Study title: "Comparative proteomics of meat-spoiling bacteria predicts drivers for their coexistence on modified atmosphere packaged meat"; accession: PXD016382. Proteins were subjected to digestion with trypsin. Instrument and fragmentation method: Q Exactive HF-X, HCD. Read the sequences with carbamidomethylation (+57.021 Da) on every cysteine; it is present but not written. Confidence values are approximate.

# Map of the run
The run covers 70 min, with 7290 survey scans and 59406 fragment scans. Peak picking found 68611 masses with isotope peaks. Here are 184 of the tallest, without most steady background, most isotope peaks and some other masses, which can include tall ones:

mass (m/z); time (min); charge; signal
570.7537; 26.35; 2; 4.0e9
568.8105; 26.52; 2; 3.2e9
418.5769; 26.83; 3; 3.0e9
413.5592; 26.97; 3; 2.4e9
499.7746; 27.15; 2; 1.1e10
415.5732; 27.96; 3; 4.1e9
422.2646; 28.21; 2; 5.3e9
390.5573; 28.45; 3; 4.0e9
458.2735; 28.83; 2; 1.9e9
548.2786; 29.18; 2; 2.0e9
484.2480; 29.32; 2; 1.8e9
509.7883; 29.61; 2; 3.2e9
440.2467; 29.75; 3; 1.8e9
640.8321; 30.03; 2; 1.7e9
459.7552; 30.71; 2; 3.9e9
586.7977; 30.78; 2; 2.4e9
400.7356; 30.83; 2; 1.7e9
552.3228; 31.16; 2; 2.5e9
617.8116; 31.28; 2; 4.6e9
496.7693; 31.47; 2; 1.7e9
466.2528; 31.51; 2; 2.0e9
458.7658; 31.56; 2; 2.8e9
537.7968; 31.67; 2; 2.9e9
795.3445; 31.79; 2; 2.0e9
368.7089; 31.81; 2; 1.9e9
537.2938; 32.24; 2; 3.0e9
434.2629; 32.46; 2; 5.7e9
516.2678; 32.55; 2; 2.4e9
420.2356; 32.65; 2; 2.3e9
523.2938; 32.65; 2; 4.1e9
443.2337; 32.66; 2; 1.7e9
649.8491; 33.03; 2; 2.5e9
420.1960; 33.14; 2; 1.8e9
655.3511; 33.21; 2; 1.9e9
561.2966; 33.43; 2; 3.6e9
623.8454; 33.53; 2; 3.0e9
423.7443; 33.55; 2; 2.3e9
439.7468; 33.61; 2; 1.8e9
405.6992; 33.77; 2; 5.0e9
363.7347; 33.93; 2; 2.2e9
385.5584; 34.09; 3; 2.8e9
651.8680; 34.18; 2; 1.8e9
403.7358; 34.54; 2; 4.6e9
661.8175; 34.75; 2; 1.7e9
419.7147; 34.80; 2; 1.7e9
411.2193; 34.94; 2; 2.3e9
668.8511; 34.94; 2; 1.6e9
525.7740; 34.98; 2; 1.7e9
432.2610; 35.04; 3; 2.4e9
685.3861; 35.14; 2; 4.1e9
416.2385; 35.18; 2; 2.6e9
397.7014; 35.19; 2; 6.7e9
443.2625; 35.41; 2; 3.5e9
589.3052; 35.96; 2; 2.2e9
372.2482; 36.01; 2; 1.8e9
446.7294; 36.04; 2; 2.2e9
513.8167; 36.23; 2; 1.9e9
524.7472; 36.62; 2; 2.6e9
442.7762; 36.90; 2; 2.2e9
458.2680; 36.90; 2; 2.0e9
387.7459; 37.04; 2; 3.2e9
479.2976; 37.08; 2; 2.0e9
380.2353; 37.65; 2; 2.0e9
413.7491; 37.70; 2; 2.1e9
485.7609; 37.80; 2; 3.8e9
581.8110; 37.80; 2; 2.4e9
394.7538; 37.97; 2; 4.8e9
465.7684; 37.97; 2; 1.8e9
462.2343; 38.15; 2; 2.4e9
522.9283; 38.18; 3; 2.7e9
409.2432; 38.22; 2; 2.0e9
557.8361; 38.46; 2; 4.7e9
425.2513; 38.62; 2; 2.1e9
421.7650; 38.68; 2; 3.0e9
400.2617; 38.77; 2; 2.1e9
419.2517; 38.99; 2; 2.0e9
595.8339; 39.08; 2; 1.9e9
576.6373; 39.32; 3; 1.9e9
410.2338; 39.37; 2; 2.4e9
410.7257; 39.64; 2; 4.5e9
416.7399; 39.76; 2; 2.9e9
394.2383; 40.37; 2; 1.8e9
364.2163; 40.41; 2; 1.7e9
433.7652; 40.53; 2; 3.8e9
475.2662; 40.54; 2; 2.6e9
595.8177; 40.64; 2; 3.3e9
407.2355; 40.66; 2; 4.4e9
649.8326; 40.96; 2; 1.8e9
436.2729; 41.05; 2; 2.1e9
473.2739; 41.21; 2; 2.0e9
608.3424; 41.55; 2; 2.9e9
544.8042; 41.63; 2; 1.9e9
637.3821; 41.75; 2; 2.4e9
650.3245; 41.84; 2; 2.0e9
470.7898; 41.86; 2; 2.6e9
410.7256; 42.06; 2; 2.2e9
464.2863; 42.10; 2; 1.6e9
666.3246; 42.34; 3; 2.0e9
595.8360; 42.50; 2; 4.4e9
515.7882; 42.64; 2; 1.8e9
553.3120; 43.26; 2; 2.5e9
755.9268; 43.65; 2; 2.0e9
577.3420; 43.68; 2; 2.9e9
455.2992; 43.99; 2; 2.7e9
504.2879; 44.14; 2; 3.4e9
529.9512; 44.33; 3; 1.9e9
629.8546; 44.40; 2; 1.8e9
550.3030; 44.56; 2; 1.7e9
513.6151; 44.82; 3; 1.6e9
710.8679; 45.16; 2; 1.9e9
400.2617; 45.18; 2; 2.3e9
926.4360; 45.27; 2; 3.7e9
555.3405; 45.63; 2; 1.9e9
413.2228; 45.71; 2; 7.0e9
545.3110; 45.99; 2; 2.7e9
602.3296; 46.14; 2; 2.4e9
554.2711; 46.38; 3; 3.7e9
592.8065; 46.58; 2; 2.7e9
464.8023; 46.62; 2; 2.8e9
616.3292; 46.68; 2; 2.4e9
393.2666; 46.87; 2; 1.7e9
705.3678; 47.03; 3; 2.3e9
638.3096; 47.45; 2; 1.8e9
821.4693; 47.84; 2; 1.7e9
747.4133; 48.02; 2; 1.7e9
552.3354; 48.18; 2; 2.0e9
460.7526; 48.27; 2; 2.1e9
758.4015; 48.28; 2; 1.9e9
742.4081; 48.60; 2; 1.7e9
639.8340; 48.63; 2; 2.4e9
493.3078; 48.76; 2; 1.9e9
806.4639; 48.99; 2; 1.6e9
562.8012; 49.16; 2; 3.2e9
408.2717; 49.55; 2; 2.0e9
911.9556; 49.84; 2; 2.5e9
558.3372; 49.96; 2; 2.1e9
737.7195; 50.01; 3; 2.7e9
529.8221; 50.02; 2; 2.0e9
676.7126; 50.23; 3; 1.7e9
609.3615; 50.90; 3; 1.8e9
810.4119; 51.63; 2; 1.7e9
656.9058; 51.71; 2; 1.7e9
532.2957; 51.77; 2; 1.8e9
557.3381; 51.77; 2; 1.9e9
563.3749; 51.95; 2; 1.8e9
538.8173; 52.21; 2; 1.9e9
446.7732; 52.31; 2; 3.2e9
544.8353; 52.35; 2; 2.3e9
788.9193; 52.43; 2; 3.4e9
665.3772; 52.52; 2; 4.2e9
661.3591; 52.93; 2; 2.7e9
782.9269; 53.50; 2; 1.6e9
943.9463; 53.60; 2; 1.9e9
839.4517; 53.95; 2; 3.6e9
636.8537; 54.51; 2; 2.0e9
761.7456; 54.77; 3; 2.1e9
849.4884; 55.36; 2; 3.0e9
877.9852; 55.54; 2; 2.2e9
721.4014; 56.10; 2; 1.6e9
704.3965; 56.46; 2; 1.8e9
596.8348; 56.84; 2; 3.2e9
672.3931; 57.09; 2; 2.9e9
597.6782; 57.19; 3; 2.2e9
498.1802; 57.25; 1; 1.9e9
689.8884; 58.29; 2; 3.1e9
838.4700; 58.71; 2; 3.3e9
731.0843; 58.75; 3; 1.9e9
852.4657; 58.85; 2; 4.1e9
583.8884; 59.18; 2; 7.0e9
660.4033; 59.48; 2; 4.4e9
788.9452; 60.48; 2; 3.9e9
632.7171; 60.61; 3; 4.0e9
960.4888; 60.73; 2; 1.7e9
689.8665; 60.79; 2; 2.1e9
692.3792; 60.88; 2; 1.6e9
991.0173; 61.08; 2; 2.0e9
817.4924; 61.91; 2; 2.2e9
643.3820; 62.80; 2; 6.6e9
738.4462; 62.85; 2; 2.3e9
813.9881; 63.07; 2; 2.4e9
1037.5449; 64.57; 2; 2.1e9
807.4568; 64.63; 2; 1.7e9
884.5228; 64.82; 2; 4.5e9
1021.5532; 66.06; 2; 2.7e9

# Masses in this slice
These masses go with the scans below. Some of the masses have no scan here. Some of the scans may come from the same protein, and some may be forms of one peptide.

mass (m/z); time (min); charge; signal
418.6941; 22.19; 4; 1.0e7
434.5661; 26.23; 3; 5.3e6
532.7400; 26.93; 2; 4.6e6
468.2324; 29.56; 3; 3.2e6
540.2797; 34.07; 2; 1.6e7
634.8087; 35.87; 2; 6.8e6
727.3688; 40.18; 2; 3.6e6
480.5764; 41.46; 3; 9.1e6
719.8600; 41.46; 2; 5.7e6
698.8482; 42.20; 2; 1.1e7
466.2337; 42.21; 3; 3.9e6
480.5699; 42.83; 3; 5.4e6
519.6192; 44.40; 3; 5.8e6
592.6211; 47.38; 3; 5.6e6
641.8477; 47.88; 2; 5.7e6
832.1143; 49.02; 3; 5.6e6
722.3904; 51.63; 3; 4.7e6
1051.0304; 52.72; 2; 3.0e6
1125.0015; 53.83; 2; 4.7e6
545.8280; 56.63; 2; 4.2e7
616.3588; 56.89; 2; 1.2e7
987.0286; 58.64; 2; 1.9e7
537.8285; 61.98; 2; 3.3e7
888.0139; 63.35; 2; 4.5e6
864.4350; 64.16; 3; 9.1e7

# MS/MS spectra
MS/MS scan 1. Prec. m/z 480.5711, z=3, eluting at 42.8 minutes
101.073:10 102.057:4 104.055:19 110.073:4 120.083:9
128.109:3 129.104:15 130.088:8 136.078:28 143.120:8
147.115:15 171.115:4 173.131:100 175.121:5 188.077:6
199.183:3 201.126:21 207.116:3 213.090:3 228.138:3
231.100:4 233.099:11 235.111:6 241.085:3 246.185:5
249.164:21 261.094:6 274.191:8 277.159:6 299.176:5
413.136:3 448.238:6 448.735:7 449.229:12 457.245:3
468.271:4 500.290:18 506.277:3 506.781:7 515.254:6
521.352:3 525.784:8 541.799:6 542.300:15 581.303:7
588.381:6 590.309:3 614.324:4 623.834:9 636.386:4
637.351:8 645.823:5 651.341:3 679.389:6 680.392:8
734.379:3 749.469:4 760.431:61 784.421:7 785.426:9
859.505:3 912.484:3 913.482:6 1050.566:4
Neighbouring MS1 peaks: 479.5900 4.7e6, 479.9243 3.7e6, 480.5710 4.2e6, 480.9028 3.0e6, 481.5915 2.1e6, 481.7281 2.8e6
First choice: MEEN(deam)GELDKFVK
Confidence in the match: fairly high
From: ABC transporter substrate-binding protein (CNY62_03430, A0A291KJL6)
Identified fragments: immonium M at 104.06; y1 at 147.12; y1-H2O at 129.10; a2 at 233.10; immonium F at 120.08; y9 2+ at 525.78; y1-NH3 at 130.09; y10-H2O 2+ at 581.30; b2 at 261.09; y2 at 246.19; y11-H2O 2+ at 645.82; y9 at 1050.57; immonium E at 102.06; y8 2+ at 468.27; y5 at 636.39; y6 at 749.47; y4 at 521.35; y10 2+ at 590.31

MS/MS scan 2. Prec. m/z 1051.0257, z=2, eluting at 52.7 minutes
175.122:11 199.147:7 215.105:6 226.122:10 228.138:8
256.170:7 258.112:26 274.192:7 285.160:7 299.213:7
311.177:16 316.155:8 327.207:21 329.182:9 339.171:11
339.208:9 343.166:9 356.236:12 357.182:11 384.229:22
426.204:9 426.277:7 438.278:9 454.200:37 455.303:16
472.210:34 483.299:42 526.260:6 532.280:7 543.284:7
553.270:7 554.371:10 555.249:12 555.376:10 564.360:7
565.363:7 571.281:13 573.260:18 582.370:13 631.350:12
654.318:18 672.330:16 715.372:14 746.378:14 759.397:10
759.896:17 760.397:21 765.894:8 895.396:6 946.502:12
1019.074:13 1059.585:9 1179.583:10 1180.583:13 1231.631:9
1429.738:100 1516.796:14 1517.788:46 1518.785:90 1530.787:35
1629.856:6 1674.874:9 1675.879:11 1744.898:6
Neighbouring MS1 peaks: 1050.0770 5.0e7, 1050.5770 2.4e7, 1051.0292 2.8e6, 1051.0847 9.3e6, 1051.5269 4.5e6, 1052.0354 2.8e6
First choice: EGAVDVTPTGDITVDVEEVR
Confidence in the match: fairly high
From: Efflux ABC transporter (ATP-binding protein) (bmrC, A0A2X0QUT4)
Identified fragments: y13 at 1429.74; b5-H2O at 454.20; y14 at 1530.79; b5 at 472.21; b3 at 258.11; b7-H2O at 654.32; b7 at 672.33; y13 2+ at 715.37; y6 at 746.38; b6 at 571.28; y5 at 631.35; y8 at 946.50; y1 at 175.12; b4 at 357.18; b4-H2O at 339.17; y9 at 1059.59; int. GAVD at 343.17; y11 at 1231.63; y14 2+ at 765.89; int. GAV at 228.14; int. DVT at 316.16; y2 at 274.19; a6 at 543.28; b6-H2O at 553.27; y4 at 532.28; int. VD at 215.11; y16 at 1744.90; y15 at 1629.86

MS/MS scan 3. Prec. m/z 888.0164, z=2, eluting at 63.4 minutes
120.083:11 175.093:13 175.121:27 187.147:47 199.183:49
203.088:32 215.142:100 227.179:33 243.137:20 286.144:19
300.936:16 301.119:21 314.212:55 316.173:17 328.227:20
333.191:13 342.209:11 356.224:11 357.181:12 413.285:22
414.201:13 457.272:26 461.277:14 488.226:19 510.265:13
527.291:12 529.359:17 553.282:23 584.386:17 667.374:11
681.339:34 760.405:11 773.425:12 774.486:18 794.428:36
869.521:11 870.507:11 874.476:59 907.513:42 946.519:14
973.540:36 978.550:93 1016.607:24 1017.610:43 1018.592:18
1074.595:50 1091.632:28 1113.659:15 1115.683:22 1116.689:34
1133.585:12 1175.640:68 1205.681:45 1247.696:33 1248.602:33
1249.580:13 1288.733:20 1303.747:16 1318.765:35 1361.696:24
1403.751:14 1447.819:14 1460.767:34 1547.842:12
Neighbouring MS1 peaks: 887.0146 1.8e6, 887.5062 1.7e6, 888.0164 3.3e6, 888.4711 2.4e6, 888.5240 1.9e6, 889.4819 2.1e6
First choice: TLLELNIALLQSYQR
Confidence in the match: high
From: Nitric oxide synthase oxygenase (CNY62_08175, A0A1D2KTT3)
Identified fragments: b2 at 215.14; y8 at 978.55; a2 at 187.15; y10 at 1205.68; y7 at 907.51; y6 at 794.43; y11 at 1318.77; y5 at 681.34; y9 at 1091.63; y1 at 175.12; b4 at 457.27; y4 at 553.28; b3 at 328.23; y12 at 1447.82; int. ELN at 357.18; b6-NH3 at 667.37; int. LLE at 356.22
Probably co-isolated: LLDNAMVEISLLGGTVK [z=2] - b2 at 227.18; b3 at 342.21; y5 at 461.28; b5 at 527.29; y8 at 774.49; y10 at 1016.61; y11 at 1115.68

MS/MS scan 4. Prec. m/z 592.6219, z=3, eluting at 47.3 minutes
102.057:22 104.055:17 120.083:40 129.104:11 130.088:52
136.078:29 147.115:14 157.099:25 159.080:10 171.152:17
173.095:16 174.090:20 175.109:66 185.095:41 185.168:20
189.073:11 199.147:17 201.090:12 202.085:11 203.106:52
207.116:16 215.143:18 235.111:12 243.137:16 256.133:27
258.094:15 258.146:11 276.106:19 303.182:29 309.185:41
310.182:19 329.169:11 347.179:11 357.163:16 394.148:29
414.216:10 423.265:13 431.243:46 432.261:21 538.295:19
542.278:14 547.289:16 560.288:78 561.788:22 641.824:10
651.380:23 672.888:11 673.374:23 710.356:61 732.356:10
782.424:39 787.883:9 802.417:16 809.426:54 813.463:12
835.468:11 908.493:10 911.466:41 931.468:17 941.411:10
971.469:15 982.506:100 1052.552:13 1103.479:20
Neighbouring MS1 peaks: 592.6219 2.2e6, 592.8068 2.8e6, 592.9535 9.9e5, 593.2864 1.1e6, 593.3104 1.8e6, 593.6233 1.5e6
First choice: NSYEHTLEEIEQGAR
Confidence in the match: high
From: Nitric oxide synthase oxygenase (CNY62_08175, A0A1D2KTT3)
Identified fragments: y5 at 560.29; y4 at 431.24; y3 at 303.18; immonium Y at 136.08; y6 at 673.37; immonium E at 102.06; b9 at 1103.48; a2 at 174.09; y8 at 931.47; y7 at 802.42; y5-H2O at 542.28; b2 at 202.09; y4-NH3 at 414.22; y11 2+ at 641.82; y13 2+ at 787.88
Probably co-isolated: TTAEMIDLYK [z=2] - y1 at 147.12; b2 at 203.11; y2 at 310.18; y3 at 423.27; y4 at 538.30; y5 at 651.38; y6 at 782.42; y7 at 911.47; y8 at 982.51

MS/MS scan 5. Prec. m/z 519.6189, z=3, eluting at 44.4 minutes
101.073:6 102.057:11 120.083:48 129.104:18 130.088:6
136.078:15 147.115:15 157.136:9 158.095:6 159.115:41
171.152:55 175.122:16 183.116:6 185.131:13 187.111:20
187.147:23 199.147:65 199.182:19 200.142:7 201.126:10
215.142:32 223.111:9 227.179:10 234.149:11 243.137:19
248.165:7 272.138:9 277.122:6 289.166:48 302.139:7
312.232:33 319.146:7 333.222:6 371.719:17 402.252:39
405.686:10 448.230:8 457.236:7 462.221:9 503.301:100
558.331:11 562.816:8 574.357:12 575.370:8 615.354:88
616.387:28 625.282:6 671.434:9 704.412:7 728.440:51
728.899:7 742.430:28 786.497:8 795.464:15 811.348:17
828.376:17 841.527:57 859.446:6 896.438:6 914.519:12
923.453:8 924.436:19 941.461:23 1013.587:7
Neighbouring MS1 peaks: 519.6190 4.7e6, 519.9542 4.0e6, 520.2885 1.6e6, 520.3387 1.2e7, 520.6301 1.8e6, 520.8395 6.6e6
First choice: QVNHYEGLITIGGR
Confidence in the match: high
From: Efflux ABC transporter (ATP-binding protein) (bmrC, A0A2X0QUT4)
Identified fragments: y5 at 503.30; y3 at 289.17; y4 at 402.25; y6 at 616.39; b8 at 941.46; b8-NH3 at 924.44; b7-NH3 at 811.35; b7 at 828.38; y1 at 175.12; immonium Y at 136.08; immonium E at 102.06; b7-H2O 2+ at 405.69; y3-NH3 at 272.14; b4-NH3 at 462.22; y8 at 786.50; b8-H2O at 923.45; a2 at 200.14; b5-NH3 at 625.28; y1-NH3 at 158.10; a1 at 101.07
Probably co-isolated: VVLLGGGPVTK [z=2] - y1 at 147.12; b2 at 199.15; y2 at 248.17; b3 at 312.23; y6 at 558.33; y7 at 615.35; y8 at 728.44; y9 at 841.53

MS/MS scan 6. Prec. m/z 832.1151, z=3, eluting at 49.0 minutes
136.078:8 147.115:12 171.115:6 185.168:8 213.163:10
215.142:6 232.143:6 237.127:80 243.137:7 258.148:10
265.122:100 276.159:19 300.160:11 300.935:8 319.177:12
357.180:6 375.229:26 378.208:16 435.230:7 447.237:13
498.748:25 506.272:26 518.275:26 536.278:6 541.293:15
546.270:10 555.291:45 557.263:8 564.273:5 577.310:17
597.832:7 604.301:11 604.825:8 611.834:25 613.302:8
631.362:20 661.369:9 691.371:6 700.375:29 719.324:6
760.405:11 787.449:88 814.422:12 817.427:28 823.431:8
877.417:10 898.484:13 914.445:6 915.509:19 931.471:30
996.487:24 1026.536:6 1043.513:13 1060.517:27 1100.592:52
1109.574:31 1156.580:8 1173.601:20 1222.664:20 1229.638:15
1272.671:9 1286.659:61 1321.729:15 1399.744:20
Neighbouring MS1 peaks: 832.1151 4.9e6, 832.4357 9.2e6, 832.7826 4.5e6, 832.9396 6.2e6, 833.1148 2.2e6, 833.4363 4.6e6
First choice: LSSVQHSEQILVLENGELAQSGR
Confidence in the match: high
From: Efflux ABC transporter (ATP-binding protein) (bmrC, A0A2X0QUT4)
Identified fragments: b10 2+ at 555.29; b10 at 1109.57; y9 at 931.47; y8 at 817.43; y10 at 1060.52; y5 at 518.28; b9 2+ at 498.75; b11 2+ at 611.83; b9 at 996.49; y11 at 1173.60; y6 at 631.36; b11 at 1222.66; b12 at 1321.73; y4 at 447.24; y3 at 319.18; int. GEL at 300.16; y7 at 760.41; y12 at 1272.67; b12 2+ at 661.37; y11-NH3 at 1156.58; y9-NH3 at 914.45; y2 at 232.14; int. LEN at 357.18
Probably co-isolated: TYLGEGQQPLAMVEK [z=2] - y1 at 147.12; b2 at 265.12; y2 at 276.16; y3 at 375.23; b3 at 378.21; b4 at 435.23; y4 at 506.27; b5 at 564.27; y5 at 577.31; y7 at 787.45; b8 at 877.42; y8 at 915.51; y10 at 1100.59; y11 at 1229.64; y12 at 1286.66; y13 at 1399.74

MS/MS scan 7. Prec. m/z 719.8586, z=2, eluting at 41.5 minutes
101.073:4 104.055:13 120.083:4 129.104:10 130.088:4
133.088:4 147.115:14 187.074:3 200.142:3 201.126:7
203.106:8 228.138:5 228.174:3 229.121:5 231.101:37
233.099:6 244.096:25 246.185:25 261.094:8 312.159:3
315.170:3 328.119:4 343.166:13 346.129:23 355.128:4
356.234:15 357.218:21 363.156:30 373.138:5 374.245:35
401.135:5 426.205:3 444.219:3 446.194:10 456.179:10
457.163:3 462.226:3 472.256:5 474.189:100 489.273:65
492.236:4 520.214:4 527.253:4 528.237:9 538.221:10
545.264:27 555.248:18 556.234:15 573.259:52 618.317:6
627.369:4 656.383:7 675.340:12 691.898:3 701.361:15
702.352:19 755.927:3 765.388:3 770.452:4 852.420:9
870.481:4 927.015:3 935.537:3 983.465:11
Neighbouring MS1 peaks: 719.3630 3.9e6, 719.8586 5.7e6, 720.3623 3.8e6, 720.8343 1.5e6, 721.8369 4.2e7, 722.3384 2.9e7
Relative to scan 1, the neutral mass is about 0.99 Da lighter. Recurring here: that scan's b2, y1 and y2.
First choice: MEENGELDKFVK
Confidence in the match: fairly high
From: ABC transporter substrate-binding protein (CNY62_03430, A0A291KJL6)
Identified fragments: y2 at 246.19; y1 at 147.12; immonium M at 104.06; b2 at 261.09; a2 at 233.10; y1-NH3 at 130.09; immonium F at 120.08; y8 at 935.54

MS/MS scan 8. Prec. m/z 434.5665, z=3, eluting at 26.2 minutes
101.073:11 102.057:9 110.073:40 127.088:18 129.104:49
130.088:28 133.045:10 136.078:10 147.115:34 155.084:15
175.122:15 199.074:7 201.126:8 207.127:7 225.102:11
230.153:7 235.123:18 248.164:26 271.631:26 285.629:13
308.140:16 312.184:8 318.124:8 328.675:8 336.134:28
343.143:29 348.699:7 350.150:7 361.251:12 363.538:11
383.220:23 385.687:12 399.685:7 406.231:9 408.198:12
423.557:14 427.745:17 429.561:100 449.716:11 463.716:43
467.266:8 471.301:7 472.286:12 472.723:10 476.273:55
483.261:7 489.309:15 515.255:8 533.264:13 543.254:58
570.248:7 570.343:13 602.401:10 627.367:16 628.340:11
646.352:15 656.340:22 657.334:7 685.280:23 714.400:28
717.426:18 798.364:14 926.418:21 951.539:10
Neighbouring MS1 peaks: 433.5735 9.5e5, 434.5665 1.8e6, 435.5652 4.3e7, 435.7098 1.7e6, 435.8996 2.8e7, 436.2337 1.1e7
First choice: SDKTTIICAHR
Confidence in the match: high
From: Efflux ABC transporter (ATP-binding protein) (bmrC, A0A2X0QUT4)
Identified fragments: y4 at 543.25; immonium H at 110.07; y3 at 383.22; y5 at 656.34; b6 at 646.35; y1 at 175.12; b5 at 533.26; b6-H2O at 628.34; immonium C(cam) at 133.05; y2 at 312.18; b5-H2O at 515.26; y5 2+ at 328.68

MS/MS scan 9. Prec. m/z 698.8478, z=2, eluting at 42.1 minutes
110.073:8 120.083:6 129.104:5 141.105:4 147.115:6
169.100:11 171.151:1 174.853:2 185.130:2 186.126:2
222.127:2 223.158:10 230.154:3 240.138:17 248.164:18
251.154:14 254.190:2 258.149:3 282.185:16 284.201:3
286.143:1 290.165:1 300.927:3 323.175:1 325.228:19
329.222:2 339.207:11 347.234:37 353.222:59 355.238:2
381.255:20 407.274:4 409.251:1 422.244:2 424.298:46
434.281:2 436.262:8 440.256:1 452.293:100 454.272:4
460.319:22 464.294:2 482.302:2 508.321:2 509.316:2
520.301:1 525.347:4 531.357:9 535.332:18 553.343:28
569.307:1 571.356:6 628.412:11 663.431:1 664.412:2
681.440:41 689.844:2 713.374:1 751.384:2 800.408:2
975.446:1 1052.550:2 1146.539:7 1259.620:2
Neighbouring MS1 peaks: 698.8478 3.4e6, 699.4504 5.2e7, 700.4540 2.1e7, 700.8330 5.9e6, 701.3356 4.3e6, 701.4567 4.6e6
First choice: HLTNMSGSFFQK
Confidence in the match: fairly high
From: Efflux ABC transporter (ATP-binding protein) (bmrC, A0A2X0QUT4)
Identified fragments: b2 at 251.15; a2 at 223.16; immonium H at 110.07; y10 at 1146.54; immonium F at 120.08; y1 at 147.12; y1-H2O at 129.10; y2-NH3 at 258.15; prec-H2O 2+ at 689.84; y3 at 422.24; y7 at 800.41; y11 at 1259.62; y6 at 713.37; b9 at 975.45; y4 at 569.31

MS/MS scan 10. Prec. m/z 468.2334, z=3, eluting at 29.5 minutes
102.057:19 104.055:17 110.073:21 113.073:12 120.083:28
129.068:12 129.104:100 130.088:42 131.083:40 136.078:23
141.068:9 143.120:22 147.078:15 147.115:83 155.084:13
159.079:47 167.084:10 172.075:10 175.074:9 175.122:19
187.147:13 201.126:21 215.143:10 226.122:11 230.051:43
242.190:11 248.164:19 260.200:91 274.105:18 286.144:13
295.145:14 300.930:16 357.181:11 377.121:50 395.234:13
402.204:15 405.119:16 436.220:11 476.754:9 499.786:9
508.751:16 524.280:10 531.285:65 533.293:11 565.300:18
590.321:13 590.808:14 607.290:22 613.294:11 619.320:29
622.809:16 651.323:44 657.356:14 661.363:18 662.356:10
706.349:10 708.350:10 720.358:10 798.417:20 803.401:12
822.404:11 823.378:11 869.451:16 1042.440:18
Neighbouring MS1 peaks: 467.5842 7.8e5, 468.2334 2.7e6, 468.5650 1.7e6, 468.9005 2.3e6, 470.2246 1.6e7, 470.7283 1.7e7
First choice: TGDLM(ox)AHATNDLK
Confidence in the match: high
From: Efflux ABC transporter (ATP-binding protein) (bmrC, A0A2X0QUT4)
Identified fragments: y1-H2O at 129.10; y2 at 260.20; y1 at 147.12; b2 at 159.08; y12 2+ at 651.32; y1-NH3 at 130.09; a2 at 131.08; y12-CH4SO 2+ at 619.32; immonium H at 110.07; y7 at 798.42; b3 at 274.11; y10 2+ at 565.30; y6 at 661.36; immonium M at 104.06; y9 2+ at 508.75; y8 at 869.45; y11 2+ at 622.81; y11-CH4SO 2+ at 590.81; int. GDL at 286.14; y5 at 590.32; y2-H2O at 242.19; y10-CH4SO 2+ at 533.29; b2-H2O at 141.07; y9-CH4SO 2+ at 476.75

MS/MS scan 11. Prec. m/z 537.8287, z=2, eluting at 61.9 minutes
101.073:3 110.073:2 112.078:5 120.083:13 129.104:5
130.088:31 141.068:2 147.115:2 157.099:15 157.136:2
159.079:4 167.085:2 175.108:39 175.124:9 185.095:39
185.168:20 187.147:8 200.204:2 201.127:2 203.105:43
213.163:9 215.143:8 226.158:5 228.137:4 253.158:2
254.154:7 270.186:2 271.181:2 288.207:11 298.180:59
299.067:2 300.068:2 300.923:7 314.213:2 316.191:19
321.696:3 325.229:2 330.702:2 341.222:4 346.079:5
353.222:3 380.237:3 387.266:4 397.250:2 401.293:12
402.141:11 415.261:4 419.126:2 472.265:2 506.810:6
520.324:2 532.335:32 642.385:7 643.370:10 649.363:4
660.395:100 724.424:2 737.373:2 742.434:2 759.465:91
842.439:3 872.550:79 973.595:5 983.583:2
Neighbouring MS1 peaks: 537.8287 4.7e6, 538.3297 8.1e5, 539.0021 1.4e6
First choice: TTLVQMLLR
Confidence in the match: high
From: Efflux ABC transporter (ATP-binding protein) (bmrC, A0A2X0QUT4)
Identified fragments: y5 at 660.40; y6 at 759.47; y7 at 872.55; b3-H2O at 298.18; b2 at 203.11; a2 at 175.11; b2-H2O at 185.10; y4 at 532.34; int. LV-CO at 185.17; b3 at 316.19; y3 at 401.29; y2 at 288.21; y5-NH3 at 643.37; int. LV at 213.16; y1 at 175.12; int. TL-CO at 187.15; int. TL at 215.14; y8 at 973.60; int. VQ at 228.14; b4 at 415.26; int. LVQ at 341.22; a4 at 387.27; immonium Q at 101.07; y6 2+ at 380.24; int. LVQM at 472.27; b4-H2O at 397.25; int. TLV at 314.21; y2-NH3 at 271.18; y6-NH3 at 742.43; y5 2+ at 330.70

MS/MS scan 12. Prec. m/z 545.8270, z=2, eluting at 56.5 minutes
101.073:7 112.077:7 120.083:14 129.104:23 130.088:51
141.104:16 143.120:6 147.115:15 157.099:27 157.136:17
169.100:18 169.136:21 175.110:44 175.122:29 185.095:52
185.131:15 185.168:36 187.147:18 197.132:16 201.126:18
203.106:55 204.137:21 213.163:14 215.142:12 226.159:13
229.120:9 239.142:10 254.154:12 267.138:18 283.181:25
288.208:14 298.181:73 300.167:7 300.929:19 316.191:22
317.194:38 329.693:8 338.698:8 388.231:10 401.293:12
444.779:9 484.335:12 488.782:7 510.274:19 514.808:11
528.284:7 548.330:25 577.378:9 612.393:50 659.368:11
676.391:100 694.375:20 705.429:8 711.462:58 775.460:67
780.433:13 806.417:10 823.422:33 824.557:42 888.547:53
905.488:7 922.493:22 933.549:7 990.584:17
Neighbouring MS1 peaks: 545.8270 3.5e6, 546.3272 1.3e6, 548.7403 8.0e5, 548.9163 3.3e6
Compared with scan 11, the neutral mass is about 16.00 Da heavier. Shared peaks include scan 11's b2, b3, y1, y2 and y3. Shifted by that mass, divided by the ion's charge: that scan's y4 to 548.33, y5 to 676.39, y5 2+ to 338.70, y6 to 775.46, y6 2+ to 388.23.
First choice: TTLVQM(ox)LLR
Confidence in the match: high
From: Efflux ABC transporter (ATP-binding protein) (bmrC, A0A2X0QUT4)
Identified fragments: y5 at 676.39; b3-H2O at 298.18; y6 at 775.46; y6-CH4SO at 711.46; b2 at 203.11; y7 at 888.55; b2-H2O at 185.10; y5-CH4SO at 612.39; a2 at 175.11; y1 at 175.12; y4 at 548.33; b3 at 316.19; y2 at 288.21; y4-CH4SO at 484.34; y3 at 401.29; y5-NH3 at 659.37; y6 2+ at 388.23; y7 2+ at 444.78; y5 2+ at 338.70; immonium Q at 101.07

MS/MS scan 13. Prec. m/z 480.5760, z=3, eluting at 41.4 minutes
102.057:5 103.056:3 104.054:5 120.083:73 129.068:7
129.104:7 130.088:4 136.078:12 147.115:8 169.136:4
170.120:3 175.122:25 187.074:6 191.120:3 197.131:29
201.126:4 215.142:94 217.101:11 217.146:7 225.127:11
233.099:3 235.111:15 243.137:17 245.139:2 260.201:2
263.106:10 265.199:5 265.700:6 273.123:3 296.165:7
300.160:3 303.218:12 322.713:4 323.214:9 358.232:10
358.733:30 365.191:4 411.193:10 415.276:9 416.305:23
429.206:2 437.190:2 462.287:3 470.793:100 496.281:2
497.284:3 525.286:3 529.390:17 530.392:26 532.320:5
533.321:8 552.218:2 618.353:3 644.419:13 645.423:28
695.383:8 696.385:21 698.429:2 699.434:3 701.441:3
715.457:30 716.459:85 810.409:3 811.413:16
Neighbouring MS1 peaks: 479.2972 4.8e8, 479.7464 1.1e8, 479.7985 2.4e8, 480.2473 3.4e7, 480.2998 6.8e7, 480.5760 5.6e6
First choice: unassigned

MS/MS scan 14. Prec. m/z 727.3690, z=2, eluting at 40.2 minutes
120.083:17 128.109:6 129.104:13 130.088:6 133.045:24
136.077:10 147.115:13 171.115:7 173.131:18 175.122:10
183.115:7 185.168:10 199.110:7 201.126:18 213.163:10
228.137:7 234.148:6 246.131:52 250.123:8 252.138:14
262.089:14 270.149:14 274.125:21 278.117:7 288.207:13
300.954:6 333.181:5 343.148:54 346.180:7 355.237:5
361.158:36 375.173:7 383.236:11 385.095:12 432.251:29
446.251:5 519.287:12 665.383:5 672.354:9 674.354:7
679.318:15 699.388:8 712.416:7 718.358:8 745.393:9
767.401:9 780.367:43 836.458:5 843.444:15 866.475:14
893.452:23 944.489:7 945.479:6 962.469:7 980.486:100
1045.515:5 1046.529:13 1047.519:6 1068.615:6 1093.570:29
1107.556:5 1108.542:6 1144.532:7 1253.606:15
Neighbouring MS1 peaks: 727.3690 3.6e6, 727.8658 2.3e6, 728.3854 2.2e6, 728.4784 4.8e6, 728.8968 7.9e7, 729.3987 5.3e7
First choice: VTCISLTCSPTSK
Confidence in the match: high
From: MurR/RpiR family transcriptional regulator (CNY62_05555, A0A1D2KY18)
Identified fragments: y9 at 980.49; b3-H2O at 343.15; int. CI-CO at 246.13; y7 at 780.37; b3 at 361.16; y10 at 1093.57; y4 at 432.25; immonium C(cam) at 133.05; y8 at 893.45; int. CI at 274.13; a2 at 173.13; b2 at 201.13; y6 at 679.32; y11 at 1253.61; int. TC at 262.09; y1 at 147.12; y1-H2O at 129.10; y5 at 519.29; prec-H2O 2+ at 718.36; y9-H2O at 962.47; int. PT at 199.11; int. TCI at 375.17; int. PT-CO at 171.12; b2-H2O at 183.12; y2 at 234.15; y1-NH3 at 130.09

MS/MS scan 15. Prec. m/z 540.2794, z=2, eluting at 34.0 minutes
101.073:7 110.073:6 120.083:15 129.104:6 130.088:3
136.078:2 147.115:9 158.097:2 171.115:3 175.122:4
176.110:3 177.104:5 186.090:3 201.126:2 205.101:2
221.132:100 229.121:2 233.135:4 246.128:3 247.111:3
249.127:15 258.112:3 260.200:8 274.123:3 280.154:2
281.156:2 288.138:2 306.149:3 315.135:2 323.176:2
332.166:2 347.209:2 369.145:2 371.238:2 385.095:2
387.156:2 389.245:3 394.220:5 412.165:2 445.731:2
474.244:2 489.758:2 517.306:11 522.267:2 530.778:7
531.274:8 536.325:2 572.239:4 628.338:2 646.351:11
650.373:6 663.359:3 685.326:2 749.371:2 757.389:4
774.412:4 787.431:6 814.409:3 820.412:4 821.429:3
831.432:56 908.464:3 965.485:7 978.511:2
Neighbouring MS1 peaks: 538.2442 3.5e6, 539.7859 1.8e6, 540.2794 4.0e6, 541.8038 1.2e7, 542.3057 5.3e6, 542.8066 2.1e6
First choice: TFGQEGAEIK
Confidence in the match: high
From: Efflux ABC transporter (ATP-binding protein) (bmrC, A0A2X0QUT4)
Identified fragments: a2 at 221.13; y8 at 831.43; b2 at 249.13; immonium F at 120.08; y5 at 517.31; y6 at 646.35; y1 at 147.12; prec-H2O 2+ at 531.27; y2 at 260.20; immonium Q at 101.07; y1-H2O at 129.10; int. FG-CO at 177.10; y7-NH3 at 757.39; y7 at 774.41; y1-NH3 at 130.09; int. GQ at 186.09; int. QE at 258.11; y8-NH3 at 814.41; y3 at 389.25; b3 at 306.15; int. FG at 205.10; y3-H2O at 371.24; y9 at 978.51; y9 2+ at 489.76; b3-H2O at 288.14; int. GQE at 315.14; int. EGAE at 387.16; y6-H2O at 628.34

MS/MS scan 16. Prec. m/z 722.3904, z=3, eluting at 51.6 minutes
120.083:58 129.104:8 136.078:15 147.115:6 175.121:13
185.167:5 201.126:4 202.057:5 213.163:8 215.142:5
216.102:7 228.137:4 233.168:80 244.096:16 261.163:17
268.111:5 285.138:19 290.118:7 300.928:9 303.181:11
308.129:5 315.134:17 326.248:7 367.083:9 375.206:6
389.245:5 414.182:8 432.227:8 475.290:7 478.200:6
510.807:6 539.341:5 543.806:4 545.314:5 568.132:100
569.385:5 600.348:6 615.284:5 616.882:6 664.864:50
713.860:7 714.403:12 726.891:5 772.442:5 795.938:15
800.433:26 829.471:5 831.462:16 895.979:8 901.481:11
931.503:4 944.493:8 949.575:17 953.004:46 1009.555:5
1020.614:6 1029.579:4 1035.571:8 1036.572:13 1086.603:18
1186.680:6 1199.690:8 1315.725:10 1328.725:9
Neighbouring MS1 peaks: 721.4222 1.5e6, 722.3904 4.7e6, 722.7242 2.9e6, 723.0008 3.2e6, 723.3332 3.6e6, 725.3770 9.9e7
First choice: FINEAYVELGKENLIEQR
Confidence in the match: high
From: Nitric oxide synthase oxygenase (CNY62_08175, A0A1D2KTT3)
Identified fragments: a2 at 233.17; immonium F at 120.08; y11 2+ at 664.86; y16 2+ at 953.00; y9 at 1086.60; int. NEA at 315.13; b2 at 261.16; y14 2+ at 831.46; int. NE at 244.10; y13 2+ at 795.94; immonium Y at 136.08; y1 at 175.12; y12 2+ at 714.40; y7 at 901.48; y2 at 303.18; y11 at 1328.73; y3 at 432.23; y15 2+ at 895.98; y10 at 1199.69; y16-NH3 2+ at 944.49; int. NE-CO at 216.10; int. NEAY at 478.20; y10 2+ at 600.35; b3 at 375.21; y4 at 545.31; y6 at 772.44; y17 2+ at 1009.56; int. IN at 228.14; y8 at 1029.58; y9 2+ at 543.81

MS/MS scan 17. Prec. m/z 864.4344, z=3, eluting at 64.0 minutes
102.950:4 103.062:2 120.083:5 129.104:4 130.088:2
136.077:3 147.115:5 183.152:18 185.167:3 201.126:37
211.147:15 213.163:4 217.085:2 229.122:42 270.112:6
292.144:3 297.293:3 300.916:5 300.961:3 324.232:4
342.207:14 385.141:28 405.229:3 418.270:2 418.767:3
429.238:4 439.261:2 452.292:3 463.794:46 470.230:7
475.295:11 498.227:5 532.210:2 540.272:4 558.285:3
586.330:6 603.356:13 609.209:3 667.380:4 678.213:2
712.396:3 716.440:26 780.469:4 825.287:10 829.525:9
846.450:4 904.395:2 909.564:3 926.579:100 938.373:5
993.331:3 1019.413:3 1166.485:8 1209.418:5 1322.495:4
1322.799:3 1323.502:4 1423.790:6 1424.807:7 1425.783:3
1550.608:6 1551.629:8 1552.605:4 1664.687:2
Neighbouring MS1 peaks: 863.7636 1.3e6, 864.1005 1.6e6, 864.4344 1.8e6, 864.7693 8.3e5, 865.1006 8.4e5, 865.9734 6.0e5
First choice: not identified

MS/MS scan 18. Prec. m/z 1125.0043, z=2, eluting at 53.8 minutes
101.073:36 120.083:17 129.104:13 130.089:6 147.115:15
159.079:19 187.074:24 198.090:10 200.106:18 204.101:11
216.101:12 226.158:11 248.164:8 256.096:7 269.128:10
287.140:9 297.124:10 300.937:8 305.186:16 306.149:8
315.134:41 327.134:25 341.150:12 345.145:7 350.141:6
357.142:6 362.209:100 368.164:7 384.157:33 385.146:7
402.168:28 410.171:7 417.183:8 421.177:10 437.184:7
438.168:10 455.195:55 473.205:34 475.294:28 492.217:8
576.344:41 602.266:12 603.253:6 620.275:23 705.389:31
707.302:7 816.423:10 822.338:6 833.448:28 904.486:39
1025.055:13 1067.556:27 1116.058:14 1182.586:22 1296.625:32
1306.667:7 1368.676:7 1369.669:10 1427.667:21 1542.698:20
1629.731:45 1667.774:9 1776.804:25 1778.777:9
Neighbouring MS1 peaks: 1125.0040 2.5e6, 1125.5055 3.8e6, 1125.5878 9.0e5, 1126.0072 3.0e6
First choice: DAQSAFSDMNDYAQETIGGTK
Confidence in the match: high
From: Efflux ABC transporter (ATP-binding protein) (bmrC, A0A2X0QUT4)
Identified fragments: y4 at 362.21; b5-H2O at 455.20; y15 at 1629.73; b3 at 315.13; y6 at 576.34; y9 at 904.49; immonium Q at 101.07; b5 at 473.21; b4-H2O at 384.16; y12 at 1296.63; y7 at 705.39; b4 at 402.17; y8 at 833.45; y5 at 475.29; y10 at 1067.56; y16 at 1776.80; b2 at 187.07; b6 at 620.28; y11 at 1182.59; y13 at 1427.67; y14 at 1542.70; a2 at 159.08; int. AQ at 200.11; immonium F at 120.08; y3 at 305.19; y1 at 147.12; y1-H2O at 129.10; int. QS at 216.10; b6-H2O at 602.27; int. QS-H2O at 198.09; y8-NH3 at 816.42; int. AFSD at 421.18; b3-H2O at 297.12; a3 at 287.14; y2 at 248.16; int. YAQE at 492.22; int. SAF at 306.15; y1-NH3 at 130.09; int. FSD at 350.14; b8 at 822.34; b6-NH3 at 603.25

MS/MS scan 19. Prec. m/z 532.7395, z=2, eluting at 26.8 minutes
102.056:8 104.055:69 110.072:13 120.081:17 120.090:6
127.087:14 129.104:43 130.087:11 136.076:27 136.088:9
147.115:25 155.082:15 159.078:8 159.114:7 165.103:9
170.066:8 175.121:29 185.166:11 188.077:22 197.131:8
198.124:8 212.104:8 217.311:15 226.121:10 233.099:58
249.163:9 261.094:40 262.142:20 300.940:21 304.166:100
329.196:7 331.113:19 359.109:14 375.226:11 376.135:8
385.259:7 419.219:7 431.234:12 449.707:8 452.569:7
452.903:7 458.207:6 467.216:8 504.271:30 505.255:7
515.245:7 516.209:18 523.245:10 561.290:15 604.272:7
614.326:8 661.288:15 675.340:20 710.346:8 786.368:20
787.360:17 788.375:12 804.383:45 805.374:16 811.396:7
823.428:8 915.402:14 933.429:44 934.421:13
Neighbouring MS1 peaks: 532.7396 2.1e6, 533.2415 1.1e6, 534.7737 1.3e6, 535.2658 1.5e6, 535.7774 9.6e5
Against scan 7, the neutral mass is about 374.24 Da lighter. Recurring here: that scan's b2 and y1. Moved by the same mass: that scan's y8 to 561.29 (y5 here).
First choice: MEENGELDK
Confidence in the match: high
From: ABC transporter substrate-binding protein (CNY62_03430, A0A291KJL6)
Identified fragments: immonium M at 104.06; a2 at 233.10; y7 at 804.38; y8 at 933.43; y1-H2O at 129.10; b2 at 261.09; y4 at 504.27; y1 at 147.12; y7-H2O at 786.37; y2 at 262.14; y6 at 675.34; y7-NH3 at 787.36; y5 at 561.29; y8-H2O at 915.40; y3 at 375.23; y1-NH3 at 130.09; y8 2+ at 467.22; immonium E at 102.06; y8-H2O 2+ at 458.21

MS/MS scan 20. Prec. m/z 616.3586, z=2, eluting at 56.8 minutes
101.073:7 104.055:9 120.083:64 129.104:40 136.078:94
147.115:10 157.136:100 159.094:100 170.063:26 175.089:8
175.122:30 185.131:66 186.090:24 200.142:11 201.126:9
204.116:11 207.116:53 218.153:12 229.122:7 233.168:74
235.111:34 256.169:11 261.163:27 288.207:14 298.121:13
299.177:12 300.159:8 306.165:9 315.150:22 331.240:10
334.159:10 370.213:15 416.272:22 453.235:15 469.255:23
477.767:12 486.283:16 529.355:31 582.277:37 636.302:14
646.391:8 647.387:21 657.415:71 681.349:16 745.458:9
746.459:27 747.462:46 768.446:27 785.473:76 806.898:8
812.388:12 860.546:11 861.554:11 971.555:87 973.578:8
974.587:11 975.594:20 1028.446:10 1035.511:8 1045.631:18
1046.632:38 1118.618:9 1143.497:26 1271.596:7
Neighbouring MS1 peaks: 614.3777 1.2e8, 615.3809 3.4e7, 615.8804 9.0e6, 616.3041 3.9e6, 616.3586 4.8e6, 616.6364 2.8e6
First choice: LFWQQLQIR
Confidence in the match: high
From: Nitric oxide synthase oxygenase (CNY62_08175, A0A1D2KTT3)
Identified fragments: immonium W at 159.09; y7 at 971.56; y6 at 785.47; a2 at 233.17; y5 at 657.42; immonium F at 120.08; y4 at 529.36; y1 at 175.12; y6-NH3 at 768.45; b2 at 261.16; y3 at 416.27; y7 2+ at 486.28; int. QQL at 370.21; y2 at 288.21; y7-NH3 2+ at 477.77; y8 at 1118.62; immonium Q at 101.07
Probably co-isolated: YALDIKDTDMVEMFR [z=3] - b2 at 235.11; y3 at 453.24; y4 at 582.28; y5 at 681.35; y6 at 812.39; b9 at 1035.51; y9 at 1143.50; y10 at 1271.60

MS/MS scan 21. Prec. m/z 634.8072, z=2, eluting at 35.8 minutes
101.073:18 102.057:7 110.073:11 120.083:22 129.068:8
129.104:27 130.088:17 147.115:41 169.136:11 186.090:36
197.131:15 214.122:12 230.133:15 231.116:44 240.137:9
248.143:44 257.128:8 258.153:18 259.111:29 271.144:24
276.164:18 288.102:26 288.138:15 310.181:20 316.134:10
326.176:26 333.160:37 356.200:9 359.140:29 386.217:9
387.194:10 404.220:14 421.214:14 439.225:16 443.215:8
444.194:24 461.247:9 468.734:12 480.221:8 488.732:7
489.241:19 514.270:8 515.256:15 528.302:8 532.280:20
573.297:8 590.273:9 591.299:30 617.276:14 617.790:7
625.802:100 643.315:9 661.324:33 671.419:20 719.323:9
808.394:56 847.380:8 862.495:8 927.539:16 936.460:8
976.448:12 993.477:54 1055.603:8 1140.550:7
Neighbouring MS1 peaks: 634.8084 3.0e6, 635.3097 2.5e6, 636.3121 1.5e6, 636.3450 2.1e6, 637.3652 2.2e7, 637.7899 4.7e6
First choice: QFGQFEQQEK
Confidence in the match: high
From: Nitric oxide synthase oxygenase (CNY62_08175, A0A1D2KTT3)
Identified fragments: prec-H2O 2+ at 625.80; y6 at 808.39; y8 at 993.48; a2 at 248.14; y1 at 147.12; b3 at 333.16; int. GQ at 186.09; y5 at 661.32; b2-NH3 at 259.11; y1-H2O at 129.10; b4-NH3 at 444.19; immonium F at 120.08; y4 at 532.28; a1 at 101.07; y1-NH3 at 130.09; y4-NH3 at 515.26; y3 at 404.22; y7 2+ at 468.73; y8-NH3 at 976.45; b3-NH3 at 316.13; y3-NH3 at 387.19; y5-H2O at 643.32; b6-H2O at 719.32; y7 at 936.46; y4-H2O at 514.27; int. QQ at 257.13; b7-H2O at 847.38; y9 at 1140.55; immonium E at 102.06; y8-NH3 2+ at 488.73

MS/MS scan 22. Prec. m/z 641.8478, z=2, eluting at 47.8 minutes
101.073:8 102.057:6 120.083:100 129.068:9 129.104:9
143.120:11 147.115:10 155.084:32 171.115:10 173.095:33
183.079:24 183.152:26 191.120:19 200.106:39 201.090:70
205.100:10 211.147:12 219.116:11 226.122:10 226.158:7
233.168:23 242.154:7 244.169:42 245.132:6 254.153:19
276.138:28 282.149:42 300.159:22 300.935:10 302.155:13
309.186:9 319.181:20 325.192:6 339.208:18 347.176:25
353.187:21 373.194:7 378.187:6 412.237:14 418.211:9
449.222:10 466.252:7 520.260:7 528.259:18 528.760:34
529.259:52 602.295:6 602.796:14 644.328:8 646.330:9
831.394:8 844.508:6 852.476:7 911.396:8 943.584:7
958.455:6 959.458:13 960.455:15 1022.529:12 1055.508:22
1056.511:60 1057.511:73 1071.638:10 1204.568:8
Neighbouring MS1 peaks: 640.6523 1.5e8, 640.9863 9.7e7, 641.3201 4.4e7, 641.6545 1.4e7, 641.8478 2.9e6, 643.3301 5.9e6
First choice: FINEAYVELGK
Confidence in the match: low
From: Nitric oxide synthase oxygenase (CNY62_08175, A0A1D2KTT3), if the peptide is right
Identified fragments: immonium F at 120.08; a2 at 233.17; y9 at 1022.53; y1 at 147.12

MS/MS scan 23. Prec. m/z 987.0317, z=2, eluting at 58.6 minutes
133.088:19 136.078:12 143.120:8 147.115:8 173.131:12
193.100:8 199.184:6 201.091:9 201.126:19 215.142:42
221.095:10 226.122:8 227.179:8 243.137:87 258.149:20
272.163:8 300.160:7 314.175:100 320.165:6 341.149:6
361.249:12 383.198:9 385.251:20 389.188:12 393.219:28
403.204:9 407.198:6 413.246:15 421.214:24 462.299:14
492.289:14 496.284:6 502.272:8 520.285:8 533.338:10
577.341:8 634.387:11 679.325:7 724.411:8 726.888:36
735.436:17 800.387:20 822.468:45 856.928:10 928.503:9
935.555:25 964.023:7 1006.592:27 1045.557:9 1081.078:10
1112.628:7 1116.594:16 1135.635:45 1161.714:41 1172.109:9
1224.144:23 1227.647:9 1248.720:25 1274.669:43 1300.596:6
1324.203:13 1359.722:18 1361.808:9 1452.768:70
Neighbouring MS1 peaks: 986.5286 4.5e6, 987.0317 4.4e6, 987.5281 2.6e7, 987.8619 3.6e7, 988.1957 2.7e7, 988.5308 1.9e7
First choice: SIGYVPQDQFLFSTTIR with an M+1 precursor
Confidence in the match: high
From: Efflux ABC transporter (ATP-binding protein) (bmrC, A0A2X0QUT4)
Identified fragments: y12 at 1452.77; y12 2+ at 726.89; a4 at 393.22; b4 at 421.21; b3 at 258.15; b2 at 201.13; a5 at 492.29; a2 at 173.13; immonium Y at 136.08; y10 at 1227.65; b4-H2O at 403.20; y5 at 577.34; b5 at 520.29; b5-H2O at 502.27; y6 at 724.41; y9 at 1112.63; int. PQD at 341.15; int. GYV at 320.17

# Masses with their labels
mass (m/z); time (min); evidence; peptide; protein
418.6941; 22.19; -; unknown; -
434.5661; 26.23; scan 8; SDKTTIICAHR; bmrC
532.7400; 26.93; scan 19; MEENGELDK; ABC transporter substrate-binding protein (A0A291KJL6)
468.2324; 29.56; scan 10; TGDLM(ox)AHATNDLK; bmrC
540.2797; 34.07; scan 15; TFGQEGAEIK; bmrC
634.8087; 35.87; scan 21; QFGQFEQQEK; Nitric oxide synthase oxygenase (A0A1D2KTT3)
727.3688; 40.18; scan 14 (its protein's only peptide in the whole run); VTCISLTCSPTSK; MurR/RpiR family transcriptional regulator (A0A1D2KY18) (rests on one peptide)
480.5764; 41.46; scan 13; unknown; -
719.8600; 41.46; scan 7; MEENGELDKFVK; ABC transporter substrate-binding protein (A0A291KJL6)
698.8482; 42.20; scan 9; HLTNMSGSFFQK; bmrC
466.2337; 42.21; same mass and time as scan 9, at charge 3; HLTNMSGSFFQK; bmrC
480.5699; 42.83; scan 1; MEEN(deam)GELDKFVK; ABC transporter substrate-binding protein (A0A291KJL6)
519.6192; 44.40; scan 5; QVNHYEGLITIGGR; bmrC
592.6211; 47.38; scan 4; NSYEHTLEEIEQGAR; Nitric oxide synthase oxygenase (A0A1D2KTT3)
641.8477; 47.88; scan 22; FINEAYVELGK (uncertain); Nitric oxide synthase oxygenase (A0A1D2KTT3), if the peptide is right
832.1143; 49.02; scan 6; LSSVQHSEQILVLENGELAQSGR; bmrC
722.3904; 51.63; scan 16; FINEAYVELGKENLIEQR; Nitric oxide synthase oxygenase (A0A1D2KTT3)
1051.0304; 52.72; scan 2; EGAVDVTPTGDITVDVEEVR; bmrC
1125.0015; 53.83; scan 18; DAQSAFSDMNDYAQETIGGTK; bmrC
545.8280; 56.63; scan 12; TTLVQM(ox)LLR; bmrC
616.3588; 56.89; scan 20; LFWQQLQIR; Nitric oxide synthase oxygenase (A0A1D2KTT3)
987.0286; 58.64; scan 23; SIGYVPQDQFLFSTTIR with an M+1 precursor; bmrC
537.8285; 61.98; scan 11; TTLVQMLLR; bmrC
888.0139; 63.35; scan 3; TLLELNIALLQSYQR; Nitric oxide synthase oxygenase (A0A1D2KTT3)
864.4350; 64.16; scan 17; unknown; -

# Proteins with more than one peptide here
- Scans 1, 7 and 19: 2 peptides of ABC transporter substrate-binding protein (CNY62_03430, A0A291KJL6). These scans cover residues 245-256 of its 264 residues.
- Scans 2, 5, 6, 8, 9, 10, 11, 12, 15, 18 and 23: 10 peptides of Efflux ABC transporter (ATP-binding protein) (bmrC, A0A2X0QUT4). These scans cover residues 99-110, 113-125, 188-208, 212-221, 325-344, 376-398, 411-427 and 520-553 of its 582 residues.
- Scans 3, 4, 16, 20 and 21: 5 peptides of Nitric oxide synthase oxygenase (CNY62_08175, A0A1D2KTT3). These scans cover residues 17-34, 46-60, 73-81, 278-292 and 306-315 of its 370 residues. Scan 22 may belong here too.